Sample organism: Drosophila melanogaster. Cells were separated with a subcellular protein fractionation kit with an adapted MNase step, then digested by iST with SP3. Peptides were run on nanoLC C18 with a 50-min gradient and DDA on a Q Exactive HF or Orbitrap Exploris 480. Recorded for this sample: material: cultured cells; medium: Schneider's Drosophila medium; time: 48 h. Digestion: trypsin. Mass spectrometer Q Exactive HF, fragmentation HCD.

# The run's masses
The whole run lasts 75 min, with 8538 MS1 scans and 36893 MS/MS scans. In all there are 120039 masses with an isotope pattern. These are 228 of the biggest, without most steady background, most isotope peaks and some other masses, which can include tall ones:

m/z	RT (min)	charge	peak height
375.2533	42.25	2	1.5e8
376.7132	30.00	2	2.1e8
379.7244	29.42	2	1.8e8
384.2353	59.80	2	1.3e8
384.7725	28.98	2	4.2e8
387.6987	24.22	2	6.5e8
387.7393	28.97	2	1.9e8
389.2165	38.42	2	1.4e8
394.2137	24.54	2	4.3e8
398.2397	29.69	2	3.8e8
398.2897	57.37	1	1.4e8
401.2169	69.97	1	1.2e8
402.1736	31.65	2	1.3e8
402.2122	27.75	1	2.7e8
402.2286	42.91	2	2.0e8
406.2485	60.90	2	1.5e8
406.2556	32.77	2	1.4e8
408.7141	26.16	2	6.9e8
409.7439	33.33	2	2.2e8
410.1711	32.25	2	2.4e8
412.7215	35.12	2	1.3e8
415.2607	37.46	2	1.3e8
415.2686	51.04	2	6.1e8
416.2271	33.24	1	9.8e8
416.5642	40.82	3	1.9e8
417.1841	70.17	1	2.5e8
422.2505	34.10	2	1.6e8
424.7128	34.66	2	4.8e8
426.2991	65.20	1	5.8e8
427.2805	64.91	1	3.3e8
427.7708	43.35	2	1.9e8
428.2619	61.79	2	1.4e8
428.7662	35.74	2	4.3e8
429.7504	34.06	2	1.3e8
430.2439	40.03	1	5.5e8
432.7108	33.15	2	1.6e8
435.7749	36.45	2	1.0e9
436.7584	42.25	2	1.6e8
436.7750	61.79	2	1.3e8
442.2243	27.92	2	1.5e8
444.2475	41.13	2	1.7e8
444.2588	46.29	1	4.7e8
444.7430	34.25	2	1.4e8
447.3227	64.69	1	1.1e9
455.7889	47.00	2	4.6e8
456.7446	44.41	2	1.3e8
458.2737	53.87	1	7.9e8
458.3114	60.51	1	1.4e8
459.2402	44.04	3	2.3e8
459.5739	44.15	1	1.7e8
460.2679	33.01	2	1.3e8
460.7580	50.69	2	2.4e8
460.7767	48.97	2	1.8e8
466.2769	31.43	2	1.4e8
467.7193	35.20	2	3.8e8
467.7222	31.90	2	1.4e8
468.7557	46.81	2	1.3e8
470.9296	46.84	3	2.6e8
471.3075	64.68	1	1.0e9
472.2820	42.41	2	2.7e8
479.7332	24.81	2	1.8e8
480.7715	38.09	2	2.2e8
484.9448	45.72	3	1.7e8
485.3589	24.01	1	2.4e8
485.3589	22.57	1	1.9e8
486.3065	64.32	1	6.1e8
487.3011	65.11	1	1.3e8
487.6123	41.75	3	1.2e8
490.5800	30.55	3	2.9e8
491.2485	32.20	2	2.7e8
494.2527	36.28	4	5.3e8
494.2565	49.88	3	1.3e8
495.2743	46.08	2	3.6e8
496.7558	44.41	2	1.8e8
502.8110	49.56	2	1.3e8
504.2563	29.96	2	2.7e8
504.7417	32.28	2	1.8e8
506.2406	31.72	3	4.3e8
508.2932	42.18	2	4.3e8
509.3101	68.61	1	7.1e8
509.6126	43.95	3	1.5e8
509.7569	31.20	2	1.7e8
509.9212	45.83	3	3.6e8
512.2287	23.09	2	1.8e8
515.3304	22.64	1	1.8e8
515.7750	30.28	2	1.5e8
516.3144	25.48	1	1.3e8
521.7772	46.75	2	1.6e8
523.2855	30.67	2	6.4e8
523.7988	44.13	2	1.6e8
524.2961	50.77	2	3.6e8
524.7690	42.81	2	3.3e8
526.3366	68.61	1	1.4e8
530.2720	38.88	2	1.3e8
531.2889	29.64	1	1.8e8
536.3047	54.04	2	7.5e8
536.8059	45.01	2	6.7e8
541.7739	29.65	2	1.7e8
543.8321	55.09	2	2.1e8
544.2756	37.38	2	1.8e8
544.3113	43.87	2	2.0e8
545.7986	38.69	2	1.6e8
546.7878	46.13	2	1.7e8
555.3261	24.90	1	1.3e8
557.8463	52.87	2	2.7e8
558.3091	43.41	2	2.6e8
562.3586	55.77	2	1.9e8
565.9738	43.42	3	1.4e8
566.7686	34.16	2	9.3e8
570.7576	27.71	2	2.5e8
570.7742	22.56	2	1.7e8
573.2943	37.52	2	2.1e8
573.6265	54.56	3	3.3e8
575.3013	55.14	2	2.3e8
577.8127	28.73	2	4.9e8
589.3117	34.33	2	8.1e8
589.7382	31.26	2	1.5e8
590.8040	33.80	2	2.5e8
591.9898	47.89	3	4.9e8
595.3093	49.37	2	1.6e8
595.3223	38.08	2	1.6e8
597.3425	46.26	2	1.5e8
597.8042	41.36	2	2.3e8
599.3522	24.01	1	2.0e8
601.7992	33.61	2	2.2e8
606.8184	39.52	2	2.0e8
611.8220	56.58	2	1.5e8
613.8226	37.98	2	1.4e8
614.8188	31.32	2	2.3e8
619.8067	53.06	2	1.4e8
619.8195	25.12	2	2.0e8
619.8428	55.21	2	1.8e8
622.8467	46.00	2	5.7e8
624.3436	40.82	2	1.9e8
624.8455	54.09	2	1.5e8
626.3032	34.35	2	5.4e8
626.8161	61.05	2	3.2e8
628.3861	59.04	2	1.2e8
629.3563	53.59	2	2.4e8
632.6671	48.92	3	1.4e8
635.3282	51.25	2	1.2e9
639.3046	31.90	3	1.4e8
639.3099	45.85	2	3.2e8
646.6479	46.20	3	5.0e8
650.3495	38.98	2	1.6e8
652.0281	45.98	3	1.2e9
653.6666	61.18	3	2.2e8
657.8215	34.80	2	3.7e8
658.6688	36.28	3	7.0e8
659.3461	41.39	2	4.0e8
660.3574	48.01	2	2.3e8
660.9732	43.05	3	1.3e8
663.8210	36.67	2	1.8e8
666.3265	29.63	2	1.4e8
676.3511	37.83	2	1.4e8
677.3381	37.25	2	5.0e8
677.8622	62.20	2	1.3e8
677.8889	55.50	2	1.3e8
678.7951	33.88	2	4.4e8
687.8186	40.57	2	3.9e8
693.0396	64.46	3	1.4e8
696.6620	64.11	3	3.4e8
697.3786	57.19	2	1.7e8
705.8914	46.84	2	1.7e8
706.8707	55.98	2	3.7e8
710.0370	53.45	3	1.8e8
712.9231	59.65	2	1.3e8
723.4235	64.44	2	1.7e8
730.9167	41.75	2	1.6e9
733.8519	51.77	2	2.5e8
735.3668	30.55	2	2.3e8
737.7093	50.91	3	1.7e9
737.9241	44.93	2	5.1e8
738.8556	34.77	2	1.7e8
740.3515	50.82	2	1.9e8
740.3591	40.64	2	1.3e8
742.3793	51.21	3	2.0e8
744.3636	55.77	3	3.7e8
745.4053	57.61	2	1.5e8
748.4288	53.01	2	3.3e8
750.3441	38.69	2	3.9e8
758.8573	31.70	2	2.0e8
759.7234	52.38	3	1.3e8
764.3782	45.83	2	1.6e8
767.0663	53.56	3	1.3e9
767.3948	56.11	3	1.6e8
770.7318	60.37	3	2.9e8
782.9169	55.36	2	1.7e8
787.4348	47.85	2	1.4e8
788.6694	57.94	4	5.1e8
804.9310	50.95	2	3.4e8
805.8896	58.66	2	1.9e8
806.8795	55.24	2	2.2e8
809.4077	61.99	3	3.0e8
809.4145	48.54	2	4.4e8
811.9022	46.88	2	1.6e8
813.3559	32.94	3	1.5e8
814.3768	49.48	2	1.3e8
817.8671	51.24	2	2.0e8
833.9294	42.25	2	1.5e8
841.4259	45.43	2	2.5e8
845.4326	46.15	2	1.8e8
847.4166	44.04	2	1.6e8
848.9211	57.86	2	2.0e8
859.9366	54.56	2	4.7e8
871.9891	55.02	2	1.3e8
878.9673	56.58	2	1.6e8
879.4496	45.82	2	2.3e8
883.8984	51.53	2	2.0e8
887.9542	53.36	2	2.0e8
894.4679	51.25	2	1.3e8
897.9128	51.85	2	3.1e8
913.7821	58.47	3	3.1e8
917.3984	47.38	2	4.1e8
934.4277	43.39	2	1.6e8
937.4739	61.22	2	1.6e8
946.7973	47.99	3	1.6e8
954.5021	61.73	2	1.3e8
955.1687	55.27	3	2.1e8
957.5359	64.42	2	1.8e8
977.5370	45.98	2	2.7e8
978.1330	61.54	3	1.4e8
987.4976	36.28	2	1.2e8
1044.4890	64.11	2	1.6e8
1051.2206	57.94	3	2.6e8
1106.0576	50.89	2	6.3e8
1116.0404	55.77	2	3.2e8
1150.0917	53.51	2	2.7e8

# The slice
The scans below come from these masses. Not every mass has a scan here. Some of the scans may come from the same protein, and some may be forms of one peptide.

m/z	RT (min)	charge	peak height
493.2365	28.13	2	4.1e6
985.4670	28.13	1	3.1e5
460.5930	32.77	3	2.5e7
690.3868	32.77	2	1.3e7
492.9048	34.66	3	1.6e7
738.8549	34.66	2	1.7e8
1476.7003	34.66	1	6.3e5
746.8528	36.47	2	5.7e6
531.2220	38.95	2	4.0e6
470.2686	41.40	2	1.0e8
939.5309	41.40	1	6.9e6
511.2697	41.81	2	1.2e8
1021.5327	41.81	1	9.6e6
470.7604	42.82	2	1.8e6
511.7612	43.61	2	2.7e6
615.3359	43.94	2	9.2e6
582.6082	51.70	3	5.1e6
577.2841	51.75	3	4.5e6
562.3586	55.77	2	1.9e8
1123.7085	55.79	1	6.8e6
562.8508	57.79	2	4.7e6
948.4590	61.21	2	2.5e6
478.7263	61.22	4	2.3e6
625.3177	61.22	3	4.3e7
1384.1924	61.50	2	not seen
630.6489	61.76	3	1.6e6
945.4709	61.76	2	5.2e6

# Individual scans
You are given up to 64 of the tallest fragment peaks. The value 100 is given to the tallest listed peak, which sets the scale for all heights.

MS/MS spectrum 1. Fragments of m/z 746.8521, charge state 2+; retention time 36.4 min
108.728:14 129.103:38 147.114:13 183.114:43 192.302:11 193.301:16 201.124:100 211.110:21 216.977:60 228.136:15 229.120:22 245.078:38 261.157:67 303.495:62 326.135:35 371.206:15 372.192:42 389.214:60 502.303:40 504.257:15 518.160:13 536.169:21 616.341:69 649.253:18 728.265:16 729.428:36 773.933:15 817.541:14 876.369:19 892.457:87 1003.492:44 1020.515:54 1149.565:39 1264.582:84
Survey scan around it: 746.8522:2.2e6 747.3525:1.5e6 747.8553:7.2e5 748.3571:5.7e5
Best hit: EVDEQM(diox)LNIQNK (confidence 0.90)
Identified fragments:
108.728 14 n/a
129.103 38 y1-18
147.114 13 y1
183.114 43 n/a
192.302 11 n/a
193.301 16 n/a
201.124 100 a2
211.110 21 b2-18
216.977 60 n/a
228.136 15 internal-LN
229.120 22 b2
245.078 38 internal-DE
261.157 67 y2
303.495 62 n/a
326.135 35 b3-18
371.206 15 y3-18
372.192 42 y3-17
389.214 60 y3
502.303 40 y4
504.257 15 n/a
518.160 13 n/a
536.169 21 internal-DEQM(diox)
616.341 69 y5
649.253 18 n/a
728.265 16 n/a
729.428 36 y6
773.933 15 n/a
817.541 14 n/a
876.369 19 n/a
892.457 87 y7
1003.492 44 y8-17
1020.515 54 y8
1149.565 39 y9
1264.582 84 y10

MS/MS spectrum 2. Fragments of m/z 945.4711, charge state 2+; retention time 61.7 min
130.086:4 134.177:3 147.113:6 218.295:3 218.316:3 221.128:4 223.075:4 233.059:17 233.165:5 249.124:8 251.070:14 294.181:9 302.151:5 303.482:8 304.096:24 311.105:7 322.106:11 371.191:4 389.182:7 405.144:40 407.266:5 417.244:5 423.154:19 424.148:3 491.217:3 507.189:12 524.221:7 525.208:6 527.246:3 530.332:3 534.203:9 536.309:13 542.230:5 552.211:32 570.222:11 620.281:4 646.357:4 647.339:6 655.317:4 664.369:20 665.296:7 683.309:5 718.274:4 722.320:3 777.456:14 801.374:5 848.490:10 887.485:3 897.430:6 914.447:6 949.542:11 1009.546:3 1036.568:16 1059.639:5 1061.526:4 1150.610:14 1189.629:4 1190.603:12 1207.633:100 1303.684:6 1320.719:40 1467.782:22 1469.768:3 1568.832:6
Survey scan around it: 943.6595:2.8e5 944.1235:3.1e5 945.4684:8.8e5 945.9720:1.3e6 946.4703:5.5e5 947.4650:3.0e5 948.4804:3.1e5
Best hit: M(diox)SATFIGNSTAIQELFK (confidence 0.55); else M(diox)SATFIGNSTAIQEIFK (confidence 0.30)
Identified fragments for the first candidate:
130.086 4 y1-17
134.177 3 n/a
147.113 6 y1
218.295 3 n/a
218.316 3 n/a
221.128 4 internal-TF-28
223.075 4 a2
233.059 17 b2-18
233.165 5 n/a
249.124 8 internal-TF
251.070 14 b2
294.181 9 y2
302.151 5 n/a
303.482 8 n/a
304.096 24 b3-18
311.105 7 n/a
322.106 11 b3
371.191 4 internal-IQE
389.182 7 n/a
405.144 40 b4-18
407.266 5 y3
417.244 5 n/a
423.154 19 b4
424.148 3 n/a
491.217 3 n/a
507.189 12 n/a
524.221 7 n/a
525.208 6 n/a
527.246 3 n/a
530.332 3 n/a
534.203 9 n/a
536.309 13 y4
542.230 5 a5
552.211 32 b5-18
570.222 11 b5
620.281 4 n/a
646.357 4 y5-18
647.339 6 y5-17
655.317 4 a6
664.369 20 y5
665.296 7 b6-18
683.309 5 b6
718.274 4 n/a
722.320 3 b7-18
777.456 14 y6
801.374 5 n/a
848.490 10 y7
887.485 3 n/a
897.430 6 n/a
914.447 6 n/a
949.542 11 y8
1009.546 3 n/a
1036.568 16 y9
1059.639 5 n/a
1061.526 4 n/a
1150.610 14 y10
1189.629 4 y11-18
1190.603 12 y11-17
1207.633 100 y11
1303.684 6 y12-17
1320.719 40 y12
1467.782 22 y13
1469.768 3 n/a
1568.832 6 y14

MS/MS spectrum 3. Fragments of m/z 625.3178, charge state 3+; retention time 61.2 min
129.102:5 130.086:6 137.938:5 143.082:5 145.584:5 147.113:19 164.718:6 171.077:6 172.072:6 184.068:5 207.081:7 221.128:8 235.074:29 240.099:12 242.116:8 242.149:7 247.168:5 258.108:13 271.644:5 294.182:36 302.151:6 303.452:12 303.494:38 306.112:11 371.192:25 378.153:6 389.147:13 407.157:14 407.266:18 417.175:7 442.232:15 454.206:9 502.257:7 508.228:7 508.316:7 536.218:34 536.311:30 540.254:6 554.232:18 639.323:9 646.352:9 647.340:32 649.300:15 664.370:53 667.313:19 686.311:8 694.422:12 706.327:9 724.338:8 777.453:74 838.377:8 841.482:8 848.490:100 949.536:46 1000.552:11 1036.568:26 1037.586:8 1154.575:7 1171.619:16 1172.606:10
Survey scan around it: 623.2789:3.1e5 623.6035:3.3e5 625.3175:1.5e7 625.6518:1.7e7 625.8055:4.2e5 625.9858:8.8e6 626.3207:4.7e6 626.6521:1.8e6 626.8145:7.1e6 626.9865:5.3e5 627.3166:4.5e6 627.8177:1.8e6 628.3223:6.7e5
Best hit: M(ox)SATFIGNSTAIQELFK (confidence 0.65); else M(ox)SATFIGNSTAIQEIFK (confidence 0.35)
Identified fragments for the first candidate:
129.102 5 y1-18
130.086 6 y1-17
137.938 5 n/a
143.082 5 n/a
145.584 5 n/a
147.113 19 y1
164.718 6 n/a
171.077 6 b2-64
172.072 6 internal-GN
184.068 5 n/a
207.081 7 a2
221.128 8 n/a
235.074 29 b2
240.099 12 internal-QE-18
242.116 8 b3-64
242.149 7 internal-IQ
247.168 5 n/a
258.108 13 internal-QE
271.644 5 n/a
294.182 36 y2
302.151 6 n/a
303.452 12 n/a
303.494 38 n/a
306.112 11 b3
371.192 25 internal-IQE
378.153 6 n/a
389.147 13 b4-18
407.157 14 b4
407.266 18 y3
417.175 7 n/a
442.232 15 internal-AIQE
454.206 9 n/a
502.257 7 n/a
508.228 7 n/a
508.316 7 n/a
536.218 34 b5-18
536.311 30 y4
540.254 6 n/a
554.232 18 b5
639.323 9 n/a
646.352 9 y5-18
647.340 32 y5-17
649.300 15 b6-18
664.370 53 y5
667.313 19 b6
686.311 8 n/a
694.422 12 n/a
706.327 9 b7-18
724.338 8 b7
777.453 74 y6
838.377 8 b8
841.482 8 n/a
848.490 100 y7
949.536 46 y8
1000.552 11 n/a
1036.568 26 y9
1037.586 8 n/a
1154.575 7 n/a
1171.619 16 n/a
1172.606 10 n/a

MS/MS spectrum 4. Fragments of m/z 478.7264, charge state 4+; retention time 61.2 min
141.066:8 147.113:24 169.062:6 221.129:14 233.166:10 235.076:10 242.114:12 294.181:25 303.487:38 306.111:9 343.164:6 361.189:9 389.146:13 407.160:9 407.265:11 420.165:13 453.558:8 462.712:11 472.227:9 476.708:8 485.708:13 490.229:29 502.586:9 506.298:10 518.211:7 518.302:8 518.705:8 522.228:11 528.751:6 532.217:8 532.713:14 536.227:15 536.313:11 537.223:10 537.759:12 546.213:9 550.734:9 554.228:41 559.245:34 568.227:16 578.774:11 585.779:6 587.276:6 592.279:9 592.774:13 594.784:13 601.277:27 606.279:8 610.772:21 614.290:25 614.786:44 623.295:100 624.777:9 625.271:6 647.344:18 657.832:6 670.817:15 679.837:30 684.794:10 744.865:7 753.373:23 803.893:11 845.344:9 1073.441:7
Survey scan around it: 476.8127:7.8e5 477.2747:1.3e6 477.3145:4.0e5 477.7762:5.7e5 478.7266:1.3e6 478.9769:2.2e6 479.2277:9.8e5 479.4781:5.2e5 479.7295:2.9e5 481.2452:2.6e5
Best hit: M(ox)SATFIGNSTAIQELFK with a calcium ion in place of two protons (+37.947 Da) (unlocalised) (confidence 0.55); else M(ox)SATFIGNSTAIQEIFK with a calcium ion in place of two protons (+37.947 Da); the site is not settled (confidence 0.30)
Identified fragments for the first candidate:
141.066 8 n/a
147.113 24 y1
169.062 6 n/a
221.129 14 n/a
233.166 10 n/a
235.076 10 b2
242.114 12 b3-64
294.181 25 y2
303.487 38 n/a
306.111 9 b3
343.164 6 b4-64
361.189 9 n/a
389.146 13 b4-18
407.160 9 b4
407.265 11 y3
420.165 13 n/a
453.558 8 n/a
462.712 11 n/a
472.227 9 n/a
476.708 8 n/a
485.708 13 n/a
490.229 29 b5-64
502.586 9 n/a
506.298 10 n/a
518.211 7 n/a
518.302 8 n/a
518.705 8 n/a
522.228 11 n/a
528.751 6 y9-18^2
532.217 8 n/a
532.713 14 n/a
536.227 15 n/a
536.313 11 n/a
537.223 10 n/a
537.759 12 y9^2
546.213 9 n/a
550.734 9 n/a
554.228 41 b5
559.245 34 n/a
568.227 16 n/a
578.774 11 n/a
585.779 6 y10-18^2
587.276 6 n/a
592.279 9 n/a
592.774 13 n/a
594.784 13 y10^2
601.277 27 n/a
606.279 8 n/a
610.772 21 n/a
614.290 25 y11-18^2
614.786 44 y11-17^2
623.295 100 y11^2
624.777 9 n/a
625.271 6 n/a
647.344 18 n/a
657.832 6 n/a
670.817 15 n/a
679.837 30 y12^2
684.794 10 n/a
744.865 7 y13-17^2
753.373 23 y13^2
803.893 11 y14^2
845.344 9 n/a
1073.441 7 n/a

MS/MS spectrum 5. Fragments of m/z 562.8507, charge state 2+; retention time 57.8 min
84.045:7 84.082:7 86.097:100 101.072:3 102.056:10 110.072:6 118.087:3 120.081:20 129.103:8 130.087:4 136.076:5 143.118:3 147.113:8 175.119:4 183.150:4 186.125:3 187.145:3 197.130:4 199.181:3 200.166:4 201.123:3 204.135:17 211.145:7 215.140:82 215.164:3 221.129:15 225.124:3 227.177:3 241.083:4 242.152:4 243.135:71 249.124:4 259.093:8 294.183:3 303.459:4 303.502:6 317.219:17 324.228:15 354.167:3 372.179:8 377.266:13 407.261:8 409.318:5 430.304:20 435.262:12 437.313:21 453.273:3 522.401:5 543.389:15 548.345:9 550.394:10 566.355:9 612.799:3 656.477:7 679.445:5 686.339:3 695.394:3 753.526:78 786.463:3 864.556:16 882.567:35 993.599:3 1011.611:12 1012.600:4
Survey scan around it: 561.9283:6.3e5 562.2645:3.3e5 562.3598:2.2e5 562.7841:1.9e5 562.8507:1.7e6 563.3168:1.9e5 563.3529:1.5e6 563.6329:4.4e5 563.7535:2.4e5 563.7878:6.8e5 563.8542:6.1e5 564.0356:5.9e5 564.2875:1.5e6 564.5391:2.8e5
Best hit: LQ(deam)EPLLLLGK (confidence 0.99)
Identified fragments:
84.045 7 imm E-18
84.082 7 imm K-17
86.097 100 imm L/I
101.072 3 n/a
102.056 10 imm E
110.072 6 n/a
118.087 3 n/a
120.081 20 n/a
129.103 8 y1-18
130.087 4 y1-17
136.076 5 n/a
143.118 3 n/a
147.113 8 y1
175.119 4 n/a
183.150 4 internal-PL-28
186.125 3 y2-18
187.145 3 n/a
197.130 4 n/a
199.181 3 internal-LL-28
200.166 4 n/a
201.123 3 n/a
204.135 17 y2
211.145 7 internal-PL
215.140 82 a2
215.164 3 n/a
221.129 15 n/a
225.124 3 b2-18
227.177 3 internal-LL
241.083 4 internal-Q(deam)E-18
242.152 4 n/a
243.135 71 b2
249.124 4 n/a
259.093 8 internal-Q(deam)E
294.183 3 n/a
303.459 4 n/a
303.502 6 n/a
317.219 17 y3
324.228 15 internal-PLL
354.167 3 b3-18
372.179 8 b3
377.266 13 y7^2
407.261 8 n/a
409.318 5 n/a
430.304 20 y4
435.262 12 n/a
437.313 21 internal-PLLL
453.273 3 internal-EPLL
522.401 5 n/a
543.389 15 y5
548.345 9 n/a
550.394 10 internal-PLLLL
566.355 9 n/a
612.799 3 n/a
656.477 7 y6
679.445 5 n/a
686.339 3 n/a
695.394 3 b6
753.526 78 y7
786.463 3 n/a
864.556 16 y8-18
882.567 35 y8
993.599 3 y9-18
1011.611 12 y9
1012.600 4 n/a

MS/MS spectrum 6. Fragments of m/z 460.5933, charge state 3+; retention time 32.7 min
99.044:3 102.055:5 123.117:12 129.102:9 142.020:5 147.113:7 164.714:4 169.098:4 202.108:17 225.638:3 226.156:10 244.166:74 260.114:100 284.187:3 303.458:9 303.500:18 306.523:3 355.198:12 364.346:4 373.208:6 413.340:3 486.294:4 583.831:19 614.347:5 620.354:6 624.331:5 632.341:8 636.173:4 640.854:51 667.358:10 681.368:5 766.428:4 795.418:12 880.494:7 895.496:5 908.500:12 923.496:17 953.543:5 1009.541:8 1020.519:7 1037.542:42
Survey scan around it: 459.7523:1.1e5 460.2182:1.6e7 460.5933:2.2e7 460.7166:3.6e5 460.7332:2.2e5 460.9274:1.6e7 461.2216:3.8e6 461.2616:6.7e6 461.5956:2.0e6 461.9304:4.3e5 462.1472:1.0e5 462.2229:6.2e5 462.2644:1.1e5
Best hit: VNGRPLEQIEPK (confidence 0.99)
Identified fragments:
99.044 3 n/a
102.055 5 imm E
123.117 12 n/a
129.102 9 y1-18
142.020 5 n/a
147.113 7 y1
164.714 4 n/a
169.098 4 n/a
202.108 17 n/a
225.638 3 n/a
226.156 10 y2-18
244.166 74 y2
260.114 100 n/a
284.187 3 n/a
303.458 9 n/a
303.500 18 n/a
306.523 3 n/a
355.198 12 y3-18
364.346 4 n/a
373.208 6 y3
413.340 3 n/a
486.294 4 y4
583.831 19 y10^2
614.347 5 y5
620.354 6 b6-17
624.331 5 n/a
632.341 8 y11-17^2
636.173 4 n/a
640.854 51 y11^2
667.358 10 n/a
681.368 5 n/a
766.428 4 b7
795.418 12 n/a
880.494 7 n/a
895.496 5 n/a
908.500 12 n/a
923.496 17 n/a
953.543 5 y8
1009.541 8 n/a
1020.519 7 n/a
1037.542 42 n/a

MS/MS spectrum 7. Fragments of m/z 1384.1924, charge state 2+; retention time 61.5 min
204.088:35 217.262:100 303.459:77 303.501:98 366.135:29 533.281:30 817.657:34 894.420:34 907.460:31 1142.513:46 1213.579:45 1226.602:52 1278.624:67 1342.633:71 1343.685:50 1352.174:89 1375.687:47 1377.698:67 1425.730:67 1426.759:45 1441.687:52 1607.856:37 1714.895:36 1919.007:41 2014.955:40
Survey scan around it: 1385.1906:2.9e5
Best hit: LTTPTYGDLNHLVSLTM[+15.9949]SGVTTC[+58.0055]LR (confidence 0.90)
Identified fragments:
204.088 35 n/a
217.262 100 n/a
303.459 77 n/a
303.501 98 n/a
366.135 29 n/a
533.281 30 n/a
817.657 34 n/a
894.420 34 y8
907.460 31 n/a
1142.513 46 y10
1213.579 45 b11
1226.602 52 y22^2
1278.624 67 y12-64
1342.633 71 y12
1343.685 50 n/a
1352.174 89 p-64^2
1375.687 47 p-17^2
1377.698 67 y13-64
1425.730 67 b13
1426.759 45 n/a
1441.687 52 y13
1607.856 37 b15-18
1714.895 36 n/a
1919.007 41 y17
2014.955 40 n/a

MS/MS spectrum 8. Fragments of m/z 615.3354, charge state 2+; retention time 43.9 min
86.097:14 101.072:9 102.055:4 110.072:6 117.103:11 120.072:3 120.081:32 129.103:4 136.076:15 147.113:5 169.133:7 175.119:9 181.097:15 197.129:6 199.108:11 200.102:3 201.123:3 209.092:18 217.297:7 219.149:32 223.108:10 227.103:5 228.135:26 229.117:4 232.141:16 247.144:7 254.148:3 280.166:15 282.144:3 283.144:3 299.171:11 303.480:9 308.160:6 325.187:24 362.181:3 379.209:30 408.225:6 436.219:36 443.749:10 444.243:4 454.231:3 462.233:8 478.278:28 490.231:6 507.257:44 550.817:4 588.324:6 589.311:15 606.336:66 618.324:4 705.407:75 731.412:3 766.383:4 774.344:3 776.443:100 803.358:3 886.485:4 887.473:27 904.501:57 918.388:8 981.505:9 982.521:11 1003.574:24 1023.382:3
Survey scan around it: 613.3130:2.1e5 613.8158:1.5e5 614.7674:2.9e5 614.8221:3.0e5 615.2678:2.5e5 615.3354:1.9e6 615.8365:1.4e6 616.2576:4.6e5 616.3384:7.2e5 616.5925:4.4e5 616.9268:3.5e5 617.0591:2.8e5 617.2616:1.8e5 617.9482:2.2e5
Best hit: EPVQAVQVFGR (confidence 0.99)
Identified fragments:
86.097 14 n/a
101.072 9 imm Q
102.055 4 a1
110.072 6 n/a
117.103 11 n/a
120.072 3 n/a
120.081 32 imm F
129.103 4 n/a
136.076 15 n/a
147.113 5 n/a
169.133 7 internal-PV-28
175.119 9 y1
181.097 15 n/a
197.129 6 internal-PV
199.108 11 a2
200.102 3 internal-QA
201.123 3 n/a
209.092 18 b2-18
217.297 7 n/a
219.149 32 internal-VF-28
223.108 10 n/a
227.103 5 b2
228.135 26 internal-VQ
229.117 4 n/a
232.141 16 y2
247.144 7 internal-VF
254.148 3 n/a
280.166 15 n/a
282.144 3 n/a
283.144 3 n/a
299.171 11 internal-VQA
303.480 9 n/a
308.160 6 b3-18
325.187 24 internal-PVQ
362.181 3 y3-17
379.209 30 y3
408.225 6 n/a
436.219 36 b4-18
443.749 10 n/a
444.243 4 y8-17^2
454.231 3 b4
462.233 8 n/a
478.278 28 y4
490.231 6 n/a
507.257 44 b5-18
550.817 4 y10^2
588.324 6 n/a
589.311 15 y5-17
606.336 66 y5
618.324 4 n/a
705.407 75 y6
731.412 3 n/a
766.383 4 n/a
774.344 3 n/a
776.443 100 y7
803.358 3 n/a
886.485 4 n/a
887.473 27 y8-17
904.501 57 y8
918.388 8 n/a
981.505 9 b9-17
982.521 11 n/a
1003.574 24 y9
1023.382 3 n/a

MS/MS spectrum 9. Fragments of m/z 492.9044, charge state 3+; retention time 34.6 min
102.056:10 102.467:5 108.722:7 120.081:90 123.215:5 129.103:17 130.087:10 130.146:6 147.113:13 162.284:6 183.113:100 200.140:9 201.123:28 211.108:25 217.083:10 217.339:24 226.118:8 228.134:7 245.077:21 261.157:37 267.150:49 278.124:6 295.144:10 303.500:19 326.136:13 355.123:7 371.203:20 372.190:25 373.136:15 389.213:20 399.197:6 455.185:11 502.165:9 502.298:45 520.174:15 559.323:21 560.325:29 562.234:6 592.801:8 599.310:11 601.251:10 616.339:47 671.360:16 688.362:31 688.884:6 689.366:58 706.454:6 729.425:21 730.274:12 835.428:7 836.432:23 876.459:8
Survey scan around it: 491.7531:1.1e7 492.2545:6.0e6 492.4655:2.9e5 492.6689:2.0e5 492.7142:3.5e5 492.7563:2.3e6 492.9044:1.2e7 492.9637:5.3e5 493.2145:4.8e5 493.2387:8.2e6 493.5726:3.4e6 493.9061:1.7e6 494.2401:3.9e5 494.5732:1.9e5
Relative to scan 1, this peptide measures about 16.00 Da lighter. Recurring here: that scan's y1, y2, y3, y4, y5 and y6. Moved by the same mass: scan 1's y7 to 876.459.
Best hit: EVDEQM(ox)LNIQNK (confidence 0.99)
Identified fragments:
102.056 10 a1
102.467 5 n/a
108.722 7 n/a
120.081 90 n/a
123.215 5 n/a
129.103 17 y1-18
130.087 10 y1-17
130.146 6 n/a
147.113 13 y1
162.284 6 n/a
183.113 100 n/a
200.140 9 n/a
201.123 28 a2
211.108 25 b2-18
217.083 10 n/a
217.339 24 n/a
226.118 8 n/a
228.134 7 n/a
245.077 21 n/a
261.157 37 y2
267.150 49 n/a
278.124 6 n/a
295.144 10 n/a
303.500 19 n/a
326.136 13 b3-18
355.123 7 internal-DEQ-18
371.203 20 y3-18
372.190 25 y3-17
373.136 15 internal-DEQ
389.213 20 y3
399.197 6 n/a
455.185 11 b4-18
502.165 9 n/a
502.298 45 y4
520.174 15 internal-DEQM(ox)
559.323 21 n/a
560.325 29 n/a
562.234 6 n/a
592.801 8 n/a
599.310 11 y5-17
601.251 10 b5
616.339 47 y5
671.360 16 n/a
688.362 31 n/a
688.884 6 n/a
689.366 58 n/a
706.454 6 n/a
729.425 21 y6
730.274 12 b6-18
835.428 7 n/a
836.432 23 n/a
876.459 8 y7

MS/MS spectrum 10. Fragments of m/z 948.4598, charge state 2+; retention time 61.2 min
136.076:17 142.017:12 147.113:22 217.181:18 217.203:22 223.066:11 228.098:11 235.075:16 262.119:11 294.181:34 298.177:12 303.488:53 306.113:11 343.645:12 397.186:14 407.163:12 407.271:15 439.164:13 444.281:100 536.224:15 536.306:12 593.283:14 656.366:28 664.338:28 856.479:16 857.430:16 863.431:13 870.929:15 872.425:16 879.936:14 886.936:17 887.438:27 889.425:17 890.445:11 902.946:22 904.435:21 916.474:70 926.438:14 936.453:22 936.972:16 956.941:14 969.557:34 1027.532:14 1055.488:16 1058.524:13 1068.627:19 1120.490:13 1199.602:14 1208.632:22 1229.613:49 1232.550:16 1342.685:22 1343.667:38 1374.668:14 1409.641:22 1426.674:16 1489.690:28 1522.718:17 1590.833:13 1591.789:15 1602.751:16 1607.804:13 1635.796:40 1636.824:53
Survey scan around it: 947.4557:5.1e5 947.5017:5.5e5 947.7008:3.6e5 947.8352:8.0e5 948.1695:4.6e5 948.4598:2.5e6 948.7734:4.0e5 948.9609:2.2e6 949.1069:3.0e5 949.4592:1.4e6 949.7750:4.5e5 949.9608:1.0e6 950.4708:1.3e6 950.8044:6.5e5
Best hit: unidentified

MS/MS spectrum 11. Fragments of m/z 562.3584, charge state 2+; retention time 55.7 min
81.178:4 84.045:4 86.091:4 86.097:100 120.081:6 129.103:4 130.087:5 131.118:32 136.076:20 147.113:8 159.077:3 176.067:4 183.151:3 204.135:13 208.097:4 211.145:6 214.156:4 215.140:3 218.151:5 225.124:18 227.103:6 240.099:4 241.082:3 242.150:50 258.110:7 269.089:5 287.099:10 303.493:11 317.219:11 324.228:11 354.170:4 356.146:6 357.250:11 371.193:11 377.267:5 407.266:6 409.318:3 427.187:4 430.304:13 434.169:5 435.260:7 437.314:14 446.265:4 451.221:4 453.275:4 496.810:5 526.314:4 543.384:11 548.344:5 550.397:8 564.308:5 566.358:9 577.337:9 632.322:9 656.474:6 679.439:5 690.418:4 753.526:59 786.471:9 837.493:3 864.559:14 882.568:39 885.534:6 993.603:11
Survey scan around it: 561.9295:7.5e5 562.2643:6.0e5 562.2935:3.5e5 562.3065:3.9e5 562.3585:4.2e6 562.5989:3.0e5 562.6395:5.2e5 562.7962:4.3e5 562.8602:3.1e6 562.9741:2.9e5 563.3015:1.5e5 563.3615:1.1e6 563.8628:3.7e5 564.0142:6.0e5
Against scan 5, this peptide measures about 0.98 Da lighter. The peaks in common include scan 5's y2, y3, y4, y5, y6, y7, y7^2 and y8. Shifted by that mass: scan 5's b2 to 242.150, b3 to 371.193.
Best hit: LQEPLLLLGK (confidence 0.99)
Identified fragments:
81.178 4 n/a
84.045 4 imm E-18
86.091 4 n/a
86.097 100 imm L/I
120.081 6 n/a
129.103 4 y1-18
130.087 5 y1-17
131.118 32 n/a
136.076 20 n/a
147.113 8 y1
159.077 3 n/a
176.067 4 n/a
183.151 3 internal-PL-28
204.135 13 y2
208.097 4 n/a
211.145 6 internal-PL
214.156 4 a2
215.140 3 n/a
218.151 5 n/a
225.124 18 b2-17
227.103 6 internal-EP
240.099 4 internal-QE-18
241.082 3 n/a
242.150 50 b2
258.110 7 internal-QE
269.089 5 n/a
287.099 10 n/a
303.493 11 n/a
317.219 11 y3
324.228 11 internal-PLL
354.170 4 b3-17
356.146 6 n/a
357.250 11 n/a
371.193 11 b3
377.267 5 y7^2
407.266 6 n/a
409.318 3 n/a
427.187 4 n/a
430.304 13 y4
434.169 5 n/a
435.260 7 n/a
437.314 14 internal-PLLL
446.265 4 n/a
451.221 4 b4-17
453.275 4 internal-EPLL
496.810 5 y9-18^2
526.314 4 n/a
543.384 11 y5
548.344 5 n/a
550.397 8 internal-PLLLL
564.308 5 b5-17
566.358 9 n/a
577.337 9 n/a
632.322 9 n/a
656.474 6 y6
679.439 5 n/a
690.418 4 n/a
753.526 59 y7
786.471 9 n/a
837.493 3 n/a
864.559 14 y8-18
882.568 39 y8
885.534 6 n/a
993.603 11 y9-17

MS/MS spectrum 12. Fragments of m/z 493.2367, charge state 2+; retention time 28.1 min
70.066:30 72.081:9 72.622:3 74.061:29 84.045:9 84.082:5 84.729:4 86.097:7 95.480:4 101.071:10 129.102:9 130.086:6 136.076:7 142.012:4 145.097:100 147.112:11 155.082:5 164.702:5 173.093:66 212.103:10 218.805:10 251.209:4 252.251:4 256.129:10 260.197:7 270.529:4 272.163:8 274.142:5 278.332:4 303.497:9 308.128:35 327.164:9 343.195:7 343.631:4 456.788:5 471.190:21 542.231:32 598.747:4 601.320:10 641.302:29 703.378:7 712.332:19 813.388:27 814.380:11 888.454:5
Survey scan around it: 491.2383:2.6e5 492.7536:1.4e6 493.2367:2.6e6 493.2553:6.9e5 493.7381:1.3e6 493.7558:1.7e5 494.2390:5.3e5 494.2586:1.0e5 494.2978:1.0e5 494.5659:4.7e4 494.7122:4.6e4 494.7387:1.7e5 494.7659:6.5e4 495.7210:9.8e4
Best hit: TATAVAYC[+58.0055]K (confidence 0.90)
Identified fragments:
70.066 30 n/a
72.081 9 imm V
72.622 3 n/a
74.061 29 a1
84.045 9 n/a
84.082 5 imm K-17
84.729 4 n/a
86.097 7 n/a
95.480 4 n/a
101.071 10 n/a
129.102 9 y1-18
130.086 6 y1-17
136.076 7 imm Y
142.012 4 n/a
145.097 100 a2
147.112 11 y1
155.082 5 b2-18
164.702 5 n/a
173.093 66 b2
212.103 10 n/a
218.805 10 n/a
251.209 4 n/a
252.251 4 n/a
256.129 10 b3-18
260.197 7 n/a
270.529 4 n/a
272.163 8 internal-TAV
274.142 5 b3
278.332 4 n/a
303.497 9 n/a
308.128 35 y2
327.164 9 b4-18
343.195 7 n/a
343.631 4 n/a
456.788 5 n/a
471.190 21 y3
542.231 32 y4
598.747 4 n/a
601.320 10 n/a
641.302 29 y5
703.378 7 n/a
712.332 19 y6
813.388 27 y7
814.380 11 n/a
888.454 5 n/a

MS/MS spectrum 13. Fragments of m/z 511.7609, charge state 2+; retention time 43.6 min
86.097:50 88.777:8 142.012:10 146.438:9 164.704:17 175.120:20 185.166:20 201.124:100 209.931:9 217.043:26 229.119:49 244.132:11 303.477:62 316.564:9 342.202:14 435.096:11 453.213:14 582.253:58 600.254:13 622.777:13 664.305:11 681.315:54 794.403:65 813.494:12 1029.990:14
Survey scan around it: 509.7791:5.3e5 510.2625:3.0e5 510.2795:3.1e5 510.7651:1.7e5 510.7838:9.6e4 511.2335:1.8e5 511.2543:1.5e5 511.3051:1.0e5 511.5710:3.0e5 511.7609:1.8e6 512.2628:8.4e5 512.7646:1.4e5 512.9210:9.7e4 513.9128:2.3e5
Best hit: DILVQ(deam)YDR (confidence 0.99)
Identified fragments:
86.097 50 imm L/I
88.777 8 n/a
142.012 10 n/a
146.438 9 n/a
164.704 17 n/a
175.120 20 y1
185.166 20 n/a
201.124 100 a2
209.931 9 n/a
217.043 26 n/a
229.119 49 b2
244.132 11 n/a
303.477 62 n/a
316.564 9 n/a
342.202 14 b3
435.096 11 n/a
453.213 14 y3
582.253 58 y4
600.254 13 n/a
622.777 13 n/a
664.305 11 y5-17
681.315 54 y5
794.403 65 y6
813.494 12 n/a
1029.990 14 n/a

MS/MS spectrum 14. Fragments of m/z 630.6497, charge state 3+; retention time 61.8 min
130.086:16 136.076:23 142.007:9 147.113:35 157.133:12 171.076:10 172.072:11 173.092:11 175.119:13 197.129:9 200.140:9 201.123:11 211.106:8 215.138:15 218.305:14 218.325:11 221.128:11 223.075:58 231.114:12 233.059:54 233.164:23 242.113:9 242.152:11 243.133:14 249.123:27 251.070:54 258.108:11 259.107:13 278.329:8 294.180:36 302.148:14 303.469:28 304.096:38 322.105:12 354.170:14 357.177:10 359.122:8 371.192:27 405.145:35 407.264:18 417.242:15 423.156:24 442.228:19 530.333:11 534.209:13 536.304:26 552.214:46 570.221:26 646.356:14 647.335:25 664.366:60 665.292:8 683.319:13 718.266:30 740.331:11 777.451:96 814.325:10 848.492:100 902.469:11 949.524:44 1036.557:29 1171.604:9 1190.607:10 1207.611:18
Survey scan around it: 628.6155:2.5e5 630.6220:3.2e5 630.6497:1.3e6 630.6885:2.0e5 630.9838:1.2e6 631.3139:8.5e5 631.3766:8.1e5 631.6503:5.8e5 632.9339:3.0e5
Best hit: M(diox)SATFIGNSTAIQELFK (confidence 0.55); else M(diox)SATFIGNSTAIQEIFK (confidence 0.30)
Identified fragments for the first candidate:
130.086 16 y1-17
136.076 23 n/a
142.007 9 n/a
147.113 35 y1
157.133 12 n/a
171.076 10 n/a
172.072 11 internal-GN
173.092 11 internal-AT
175.119 13 n/a
197.129 9 n/a
200.140 9 n/a
201.123 11 n/a
211.106 8 n/a
215.138 15 internal-EL-28
218.305 14 n/a
218.325 11 n/a
221.128 11 internal-TF-28
223.075 58 a2
231.114 12 internal-TF-18
233.059 54 b2-18
233.164 23 n/a
242.113 9 n/a
242.152 11 internal-IQ
243.133 14 internal-EL
249.123 27 internal-TF
251.070 54 b2
258.108 11 internal-QE
259.107 13 n/a
278.329 8 n/a
294.180 36 y2
302.148 14 n/a
303.469 28 n/a
304.096 38 b3-18
322.105 12 b3
354.170 14 n/a
357.177 10 n/a
359.122 8 n/a
371.192 27 internal-IQE
405.145 35 b4-18
407.264 18 y3
417.242 15 n/a
423.156 24 b4
442.228 19 internal-AIQE
530.333 11 n/a
534.209 13 n/a
536.304 26 y4
552.214 46 b5-18
570.221 26 b5
646.356 14 y5-18
647.335 25 y5-17
664.366 60 y5
665.292 8 b6-18
683.319 13 b6
718.266 30 n/a
740.331 11 b7
777.451 96 y6
814.325 10 n/a
848.492 100 y7
902.469 11 n/a
949.524 44 y8
1036.557 29 y9
1171.604 9 n/a
1190.607 10 y11-17
1207.611 18 y11

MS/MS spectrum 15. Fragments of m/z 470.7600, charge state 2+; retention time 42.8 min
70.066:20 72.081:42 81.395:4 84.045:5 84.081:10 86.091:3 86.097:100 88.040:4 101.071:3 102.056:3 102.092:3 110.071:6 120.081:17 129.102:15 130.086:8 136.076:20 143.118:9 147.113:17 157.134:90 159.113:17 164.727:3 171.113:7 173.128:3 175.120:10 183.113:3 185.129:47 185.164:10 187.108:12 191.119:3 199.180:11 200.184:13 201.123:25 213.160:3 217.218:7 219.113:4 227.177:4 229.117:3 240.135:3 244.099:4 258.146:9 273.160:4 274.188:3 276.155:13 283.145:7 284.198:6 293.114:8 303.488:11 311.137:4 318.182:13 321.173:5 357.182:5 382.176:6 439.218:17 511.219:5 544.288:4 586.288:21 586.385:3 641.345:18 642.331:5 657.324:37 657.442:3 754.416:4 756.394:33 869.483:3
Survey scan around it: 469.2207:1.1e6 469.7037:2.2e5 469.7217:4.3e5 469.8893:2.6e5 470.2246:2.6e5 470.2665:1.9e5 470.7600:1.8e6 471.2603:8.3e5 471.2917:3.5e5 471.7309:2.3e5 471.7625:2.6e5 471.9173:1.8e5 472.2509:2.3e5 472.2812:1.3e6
Best hit: ALVAFYQ(deam)K (confidence 0.99)
Identified fragments:
70.066 20 n/a
72.081 42 imm V
81.395 4 n/a
84.045 5 n/a
84.081 10 imm K-17
86.091 3 n/a
86.097 100 imm L/I
88.040 4 n/a
101.071 3 n/a
102.056 3 n/a
102.092 3 n/a
110.071 6 n/a
120.081 17 imm F
129.102 15 y1-18
130.086 8 y1-17
136.076 20 imm Y
143.118 9 internal-VA-28
147.113 17 y1
157.134 90 a2
159.113 17 n/a
164.727 3 n/a
171.113 7 internal-VA
173.128 3 n/a
175.120 10 n/a
183.113 3 n/a
185.129 47 b2
185.164 10 internal-LV-28
187.108 12 n/a
191.119 3 internal-AF-28
199.180 11 n/a
200.184 13 n/a
201.123 25 n/a
213.160 3 internal-LV
217.218 7 n/a
219.113 4 internal-AF
227.177 4 n/a
229.117 3 n/a
240.135 3 n/a
244.099 4 n/a
258.146 9 y2-18
273.160 4 n/a
274.188 3 n/a
276.155 13 y2
283.145 7 internal-FY-28
284.198 6 b3
293.114 8 internal-YQ(deam)
303.488 11 n/a
311.137 4 internal-FY
318.182 13 internal-VAF
321.173 5 n/a
357.182 5 n/a
382.176 6 internal-AFY
439.218 17 y3
511.219 5 internal-AFYQ(deam)
544.288 4 n/a
586.288 21 y4
586.385 3 n/a
641.345 18 n/a
642.331 5 n/a
657.324 37 y5
657.442 3 n/a
754.416 4 n/a
756.394 33 y6
869.483 3 y7

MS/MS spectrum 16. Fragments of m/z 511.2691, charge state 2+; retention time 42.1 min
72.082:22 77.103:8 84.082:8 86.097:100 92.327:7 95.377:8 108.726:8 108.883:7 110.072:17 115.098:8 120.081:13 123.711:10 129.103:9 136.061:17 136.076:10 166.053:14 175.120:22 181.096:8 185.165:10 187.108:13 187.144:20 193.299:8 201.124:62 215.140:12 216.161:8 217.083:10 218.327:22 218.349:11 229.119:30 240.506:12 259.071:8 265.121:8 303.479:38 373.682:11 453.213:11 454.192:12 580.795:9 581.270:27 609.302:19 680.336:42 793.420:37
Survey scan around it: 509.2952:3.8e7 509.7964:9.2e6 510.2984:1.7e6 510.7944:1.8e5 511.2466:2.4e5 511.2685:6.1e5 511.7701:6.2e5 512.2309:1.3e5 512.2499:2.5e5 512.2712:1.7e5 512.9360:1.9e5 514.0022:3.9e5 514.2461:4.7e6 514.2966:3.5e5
Compared with scan 13, the neutral mass is about 0.98 Da lighter. The peaks in common include scan 13's b2, y1 and y3. Shifted by that mass: that scan's y4 to 581.270, y5 to 680.336, y6 to 793.420.
Best hit: DILVQYDR (confidence 0.99)
Identified fragments:
72.082 22 imm V
77.103 8 n/a
84.082 8 n/a
86.097 100 imm L/I
92.327 7 n/a
95.377 8 n/a
108.726 8 n/a
108.883 7 n/a
110.072 17 n/a
115.098 8 n/a
120.081 13 n/a
123.711 10 n/a
129.103 9 n/a
136.061 17 n/a
136.076 10 imm Y
166.053 14 n/a
175.120 22 y1
181.096 8 n/a
185.165 10 n/a
187.108 13 n/a
187.144 20 n/a
193.299 8 n/a
201.124 62 a2
215.140 12 n/a
216.161 8 n/a
217.083 10 n/a
218.327 22 n/a
218.349 11 n/a
229.119 30 b2
240.506 12 n/a
259.071 8 n/a
265.121 8 n/a
303.479 38 n/a
373.682 11 n/a
453.213 11 y3
454.192 12 n/a
580.795 9 n/a
581.270 27 y4
609.302 19 n/a
680.336 42 y5
793.420 37 y6

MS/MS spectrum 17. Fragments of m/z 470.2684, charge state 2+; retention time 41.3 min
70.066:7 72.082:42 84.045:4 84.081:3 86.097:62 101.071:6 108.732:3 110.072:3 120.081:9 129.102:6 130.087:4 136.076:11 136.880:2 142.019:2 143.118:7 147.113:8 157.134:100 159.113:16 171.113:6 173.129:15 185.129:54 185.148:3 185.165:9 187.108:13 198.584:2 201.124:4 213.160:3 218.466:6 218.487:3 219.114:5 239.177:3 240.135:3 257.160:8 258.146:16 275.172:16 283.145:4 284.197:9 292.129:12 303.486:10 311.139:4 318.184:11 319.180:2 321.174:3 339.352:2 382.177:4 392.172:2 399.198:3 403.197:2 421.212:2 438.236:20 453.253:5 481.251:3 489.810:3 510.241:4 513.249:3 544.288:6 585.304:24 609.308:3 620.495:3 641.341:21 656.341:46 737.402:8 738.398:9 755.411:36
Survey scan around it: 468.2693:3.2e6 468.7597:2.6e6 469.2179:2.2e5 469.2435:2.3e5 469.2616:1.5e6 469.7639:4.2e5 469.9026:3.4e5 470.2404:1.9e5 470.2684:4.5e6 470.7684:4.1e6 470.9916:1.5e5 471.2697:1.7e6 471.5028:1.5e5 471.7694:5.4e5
Against scan 15, this peptide measures about 0.98 Da lighter. Shared peaks include that scan's b2, b3 and y1. Moved by the same mass: that scan's y2 to 275.172, y3 to 438.236, y4 to 585.304, y5 to 656.341, y6 to 755.411.
Best hit: ALVAFYQK (confidence 0.99)
Identified fragments:
70.066 7 n/a
72.082 42 imm V
84.045 4 imm Q-17
84.081 3 imm K-17
86.097 62 imm L/I
101.071 6 imm Q
108.732 3 n/a
110.072 3 n/a
120.081 9 imm F
129.102 6 y1-18
130.087 4 y1-17
136.076 11 imm Y
136.880 2 n/a
142.019 2 n/a
143.118 7 internal-VA-28
147.113 8 y1
157.134 100 a2
159.113 16 n/a
171.113 6 internal-VA
173.129 15 n/a
185.129 54 b2
185.148 3 n/a
185.165 9 internal-LV-28
187.108 13 n/a
198.584 2 n/a
201.124 4 n/a
213.160 3 internal-LV
218.466 6 n/a
218.487 3 n/a
219.114 5 internal-AF
239.177 3 n/a
240.135 3 n/a
257.160 8 y2-18
258.146 16 y2-17
275.172 16 y2
283.145 4 internal-FY-28
284.197 9 b3
292.129 12 internal-YQ
303.486 10 n/a
311.139 4 internal-FY
318.184 11 internal-VAF
319.180 2 n/a
321.174 3 n/a
339.352 2 n/a
382.177 4 internal-AFY
392.172 2 n/a
399.198 3 n/a
403.197 2 n/a
421.212 2 y3-17
438.236 20 y3
453.253 5 n/a
481.251 3 n/a
489.810 3 n/a
510.241 4 n/a
513.249 3 n/a
544.288 6 n/a
585.304 24 y4
609.308 3 n/a
620.495 3 n/a
641.341 21 n/a
656.341 46 y5
737.402 8 n/a
738.398 9 n/a
755.411 36 y6

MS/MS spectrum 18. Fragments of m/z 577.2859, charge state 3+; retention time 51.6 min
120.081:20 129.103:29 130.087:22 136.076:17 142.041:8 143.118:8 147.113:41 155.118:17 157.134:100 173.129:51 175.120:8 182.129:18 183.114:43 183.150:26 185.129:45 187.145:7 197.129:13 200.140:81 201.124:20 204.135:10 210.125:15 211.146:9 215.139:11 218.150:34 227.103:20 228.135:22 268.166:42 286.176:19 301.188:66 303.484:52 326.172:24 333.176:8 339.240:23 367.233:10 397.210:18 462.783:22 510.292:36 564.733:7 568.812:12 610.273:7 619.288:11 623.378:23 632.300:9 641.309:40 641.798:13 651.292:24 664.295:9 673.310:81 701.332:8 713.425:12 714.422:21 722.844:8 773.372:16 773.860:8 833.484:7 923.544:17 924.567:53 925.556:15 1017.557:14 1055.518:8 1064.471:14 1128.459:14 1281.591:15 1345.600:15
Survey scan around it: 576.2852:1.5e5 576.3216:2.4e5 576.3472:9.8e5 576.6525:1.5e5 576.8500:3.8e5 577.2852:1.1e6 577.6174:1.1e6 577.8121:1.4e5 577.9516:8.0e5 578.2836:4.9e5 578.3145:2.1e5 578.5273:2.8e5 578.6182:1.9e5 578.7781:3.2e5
Best hit: ALTVPELTQQM(ox)FDAK plus a sodium ion in place of a proton (+21.982 Da), site not determined (confidence 0.40)
Identified fragments:
120.081 20 imm F
129.103 29 y1-18
130.087 22 y1-17
136.076 17 n/a
142.041 8 n/a
143.118 8 n/a
147.113 41 y1
155.118 17 n/a
157.134 100 a2
173.129 51 n/a
175.120 8 n/a
182.129 18 n/a
183.114 43 n/a
183.150 26 n/a
185.129 45 b2
187.145 7 n/a
197.129 13 n/a
200.140 81 y2-18
201.124 20 y2-17
204.135 10 n/a
210.125 15 n/a
211.146 9 n/a
215.139 11 n/a
218.150 34 y2
227.103 20 n/a
228.135 22 n/a
268.166 42 b3-18
286.176 19 b3
301.188 66 n/a
303.484 52 n/a
326.172 24 n/a
333.176 8 y3
339.240 23 n/a
367.233 10 b4-18
397.210 18 n/a
462.783 22 n/a
510.292 36 n/a
564.733 7 n/a
568.812 12 n/a
610.273 7 n/a
619.288 11 n/a
623.378 23 n/a
632.300 9 n/a
641.309 40 y11-64^2
641.798 13 n/a
651.292 24 n/a
664.295 9 y11-18^2
673.310 81 y11^2
701.332 8 n/a
713.425 12 n/a
714.422 21 n/a
722.844 8 y12^2
773.372 16 y13^2
773.860 8 n/a
833.484 7 n/a
923.544 17 n/a
924.567 53 n/a
925.556 15 n/a
1017.557 14 n/a
1055.518 8 n/a
1064.471 14 n/a
1128.459 14 n/a
1281.591 15 n/a
1345.600 15 y11

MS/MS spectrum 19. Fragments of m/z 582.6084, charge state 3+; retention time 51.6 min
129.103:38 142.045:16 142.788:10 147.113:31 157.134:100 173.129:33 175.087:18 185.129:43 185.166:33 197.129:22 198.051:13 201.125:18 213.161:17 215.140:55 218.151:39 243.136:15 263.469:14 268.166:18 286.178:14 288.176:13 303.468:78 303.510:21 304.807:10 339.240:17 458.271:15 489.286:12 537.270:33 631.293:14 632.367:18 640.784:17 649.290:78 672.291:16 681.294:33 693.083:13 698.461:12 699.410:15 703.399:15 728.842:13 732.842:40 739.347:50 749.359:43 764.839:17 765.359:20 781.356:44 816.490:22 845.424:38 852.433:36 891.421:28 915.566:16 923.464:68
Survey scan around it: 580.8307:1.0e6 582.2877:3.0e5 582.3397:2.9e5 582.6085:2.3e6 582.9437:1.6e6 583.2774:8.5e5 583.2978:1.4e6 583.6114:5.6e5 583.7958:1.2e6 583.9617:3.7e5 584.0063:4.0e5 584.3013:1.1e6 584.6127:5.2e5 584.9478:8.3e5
Best hit: ALTVPELTQQM(ox)FDAK + a calcium ion in place of two protons (+37.947 Da) (site open) (confidence 0.40)
Identified fragments:
129.103 38 y1-18
142.045 16 n/a
142.788 10 n/a
147.113 31 y1
157.134 100 a2
173.129 33 n/a
175.087 18 n/a
185.129 43 b2
185.166 33 n/a
197.129 22 n/a
198.051 13 n/a
201.125 18 y2-17
213.161 17 n/a
215.140 55 n/a
218.151 39 y2
243.136 15 n/a
263.469 14 n/a
268.166 18 b3-18
286.178 14 b3
288.176 13 n/a
303.468 78 n/a
303.510 21 n/a
304.807 10 n/a
339.240 17 n/a
458.271 15 n/a
489.286 12 n/a
537.270 33 n/a
631.293 14 n/a
632.367 18 n/a
640.784 17 n/a
649.290 78 b6
672.291 16 y11-18^2
681.294 33 y11^2
693.083 13 n/a
698.461 12 n/a
699.410 15 n/a
703.399 15 n/a
728.842 13 n/a
732.842 40 n/a
739.347 50 n/a
749.359 43 n/a
764.839 17 n/a
765.359 20 n/a
781.356 44 y13^2
816.490 22 n/a
845.424 38 n/a
852.433 36 n/a
891.421 28 n/a
915.566 16 n/a
923.464 68 n/a

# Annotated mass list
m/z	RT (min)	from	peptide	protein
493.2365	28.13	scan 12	TATAVAYC[+58.0055]K	RpS16
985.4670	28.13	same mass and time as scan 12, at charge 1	TATAVAYC[+58.0055]K	RpS16
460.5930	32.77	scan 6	VNGRPLEQIEPK	RpS16
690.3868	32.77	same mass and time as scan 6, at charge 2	VNGRPLEQIEPK	RpS16
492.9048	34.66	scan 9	EVDEQM(ox)LNIQNK	betaTub56D (or a close relative)
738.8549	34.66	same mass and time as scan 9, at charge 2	EVDEQM(ox)LNIQNK	betaTub56D (or a close relative)
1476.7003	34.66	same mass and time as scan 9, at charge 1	EVDEQM(ox)LNIQNK	betaTub56D (or a close relative)
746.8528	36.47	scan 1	EVDEQM(diox)LNIQNK	betaTub56D (or a close relative)
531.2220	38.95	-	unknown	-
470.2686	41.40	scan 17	ALVAFYQK	RpS16
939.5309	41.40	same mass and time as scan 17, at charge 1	ALVAFYQK	RpS16
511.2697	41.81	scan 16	DILVQYDR	RpS16
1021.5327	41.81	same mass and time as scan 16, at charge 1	DILVQYDR	RpS16
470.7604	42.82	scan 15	ALVAFYQ(deam)K	RpS16
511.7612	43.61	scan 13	DILVQ(deam)YDR	RpS16
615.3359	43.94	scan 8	EPVQAVQVFGR	RpS16
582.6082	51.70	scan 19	ALTVPELTQQM(ox)FDAK with a calcium ion in place of two protons (+37.947 Da); the site is not settled (only a guess)	betaTub56D (or a close relative), if the peptide is right
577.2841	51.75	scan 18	ALTVPELTQQM(ox)FDAK with a sodium ion in place of a proton (+21.982 Da); the site is not settled (only a guess)	betaTub56D (or a close relative), if the peptide is right
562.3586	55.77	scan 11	LQEPLLLLGK	RpS16
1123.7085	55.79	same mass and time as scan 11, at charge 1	LQEPLLLLGK	RpS16
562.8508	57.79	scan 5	LQ(deam)EPLLLLGK	RpS16
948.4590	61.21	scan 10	unknown	-
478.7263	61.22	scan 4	M(ox)SATFIGNSTAIQELFK + a calcium ion in place of two protons (+37.947 Da) (site open) (I or L uncertain)	betaTub56D (or a close relative)
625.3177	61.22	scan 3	M(ox)SATFIGNSTAIQELFK (I or L uncertain)	betaTub56D (or a close relative)
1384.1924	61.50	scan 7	LTTPTYGDLNHLVSLTM[+15.9949]SGVTTC[+58.0055]LR	betaTub56D
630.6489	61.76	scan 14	M(diox)SATFIGNSTAIQELFK (I or L uncertain)	betaTub56D (or a close relative)
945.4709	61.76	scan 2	M(diox)SATFIGNSTAIQELFK (I or L uncertain)	betaTub56D (or a close relative)

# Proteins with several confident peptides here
- Scans 1, 2, 3, 4, 7, 9 and 14: 3 peptides of Tubulin beta-1 chain (betaTub56D, Q24560). These scans cover residues 217-241, 325-336 and 363-379 of its 447 residues. 2 of the peptides could also come from a close relative. Scans 18 and 19 may belong here too.
- Scans 5, 6, 8, 11, 12, 13, 15, 16 and 17: 6 peptides of Small ribosomal subunit protein uS9 (RpS16, Q9W237). These scans cover residues 7-17, 20-28, 36-47, 53-62, 93-100 and 112-119 of its 148 residues.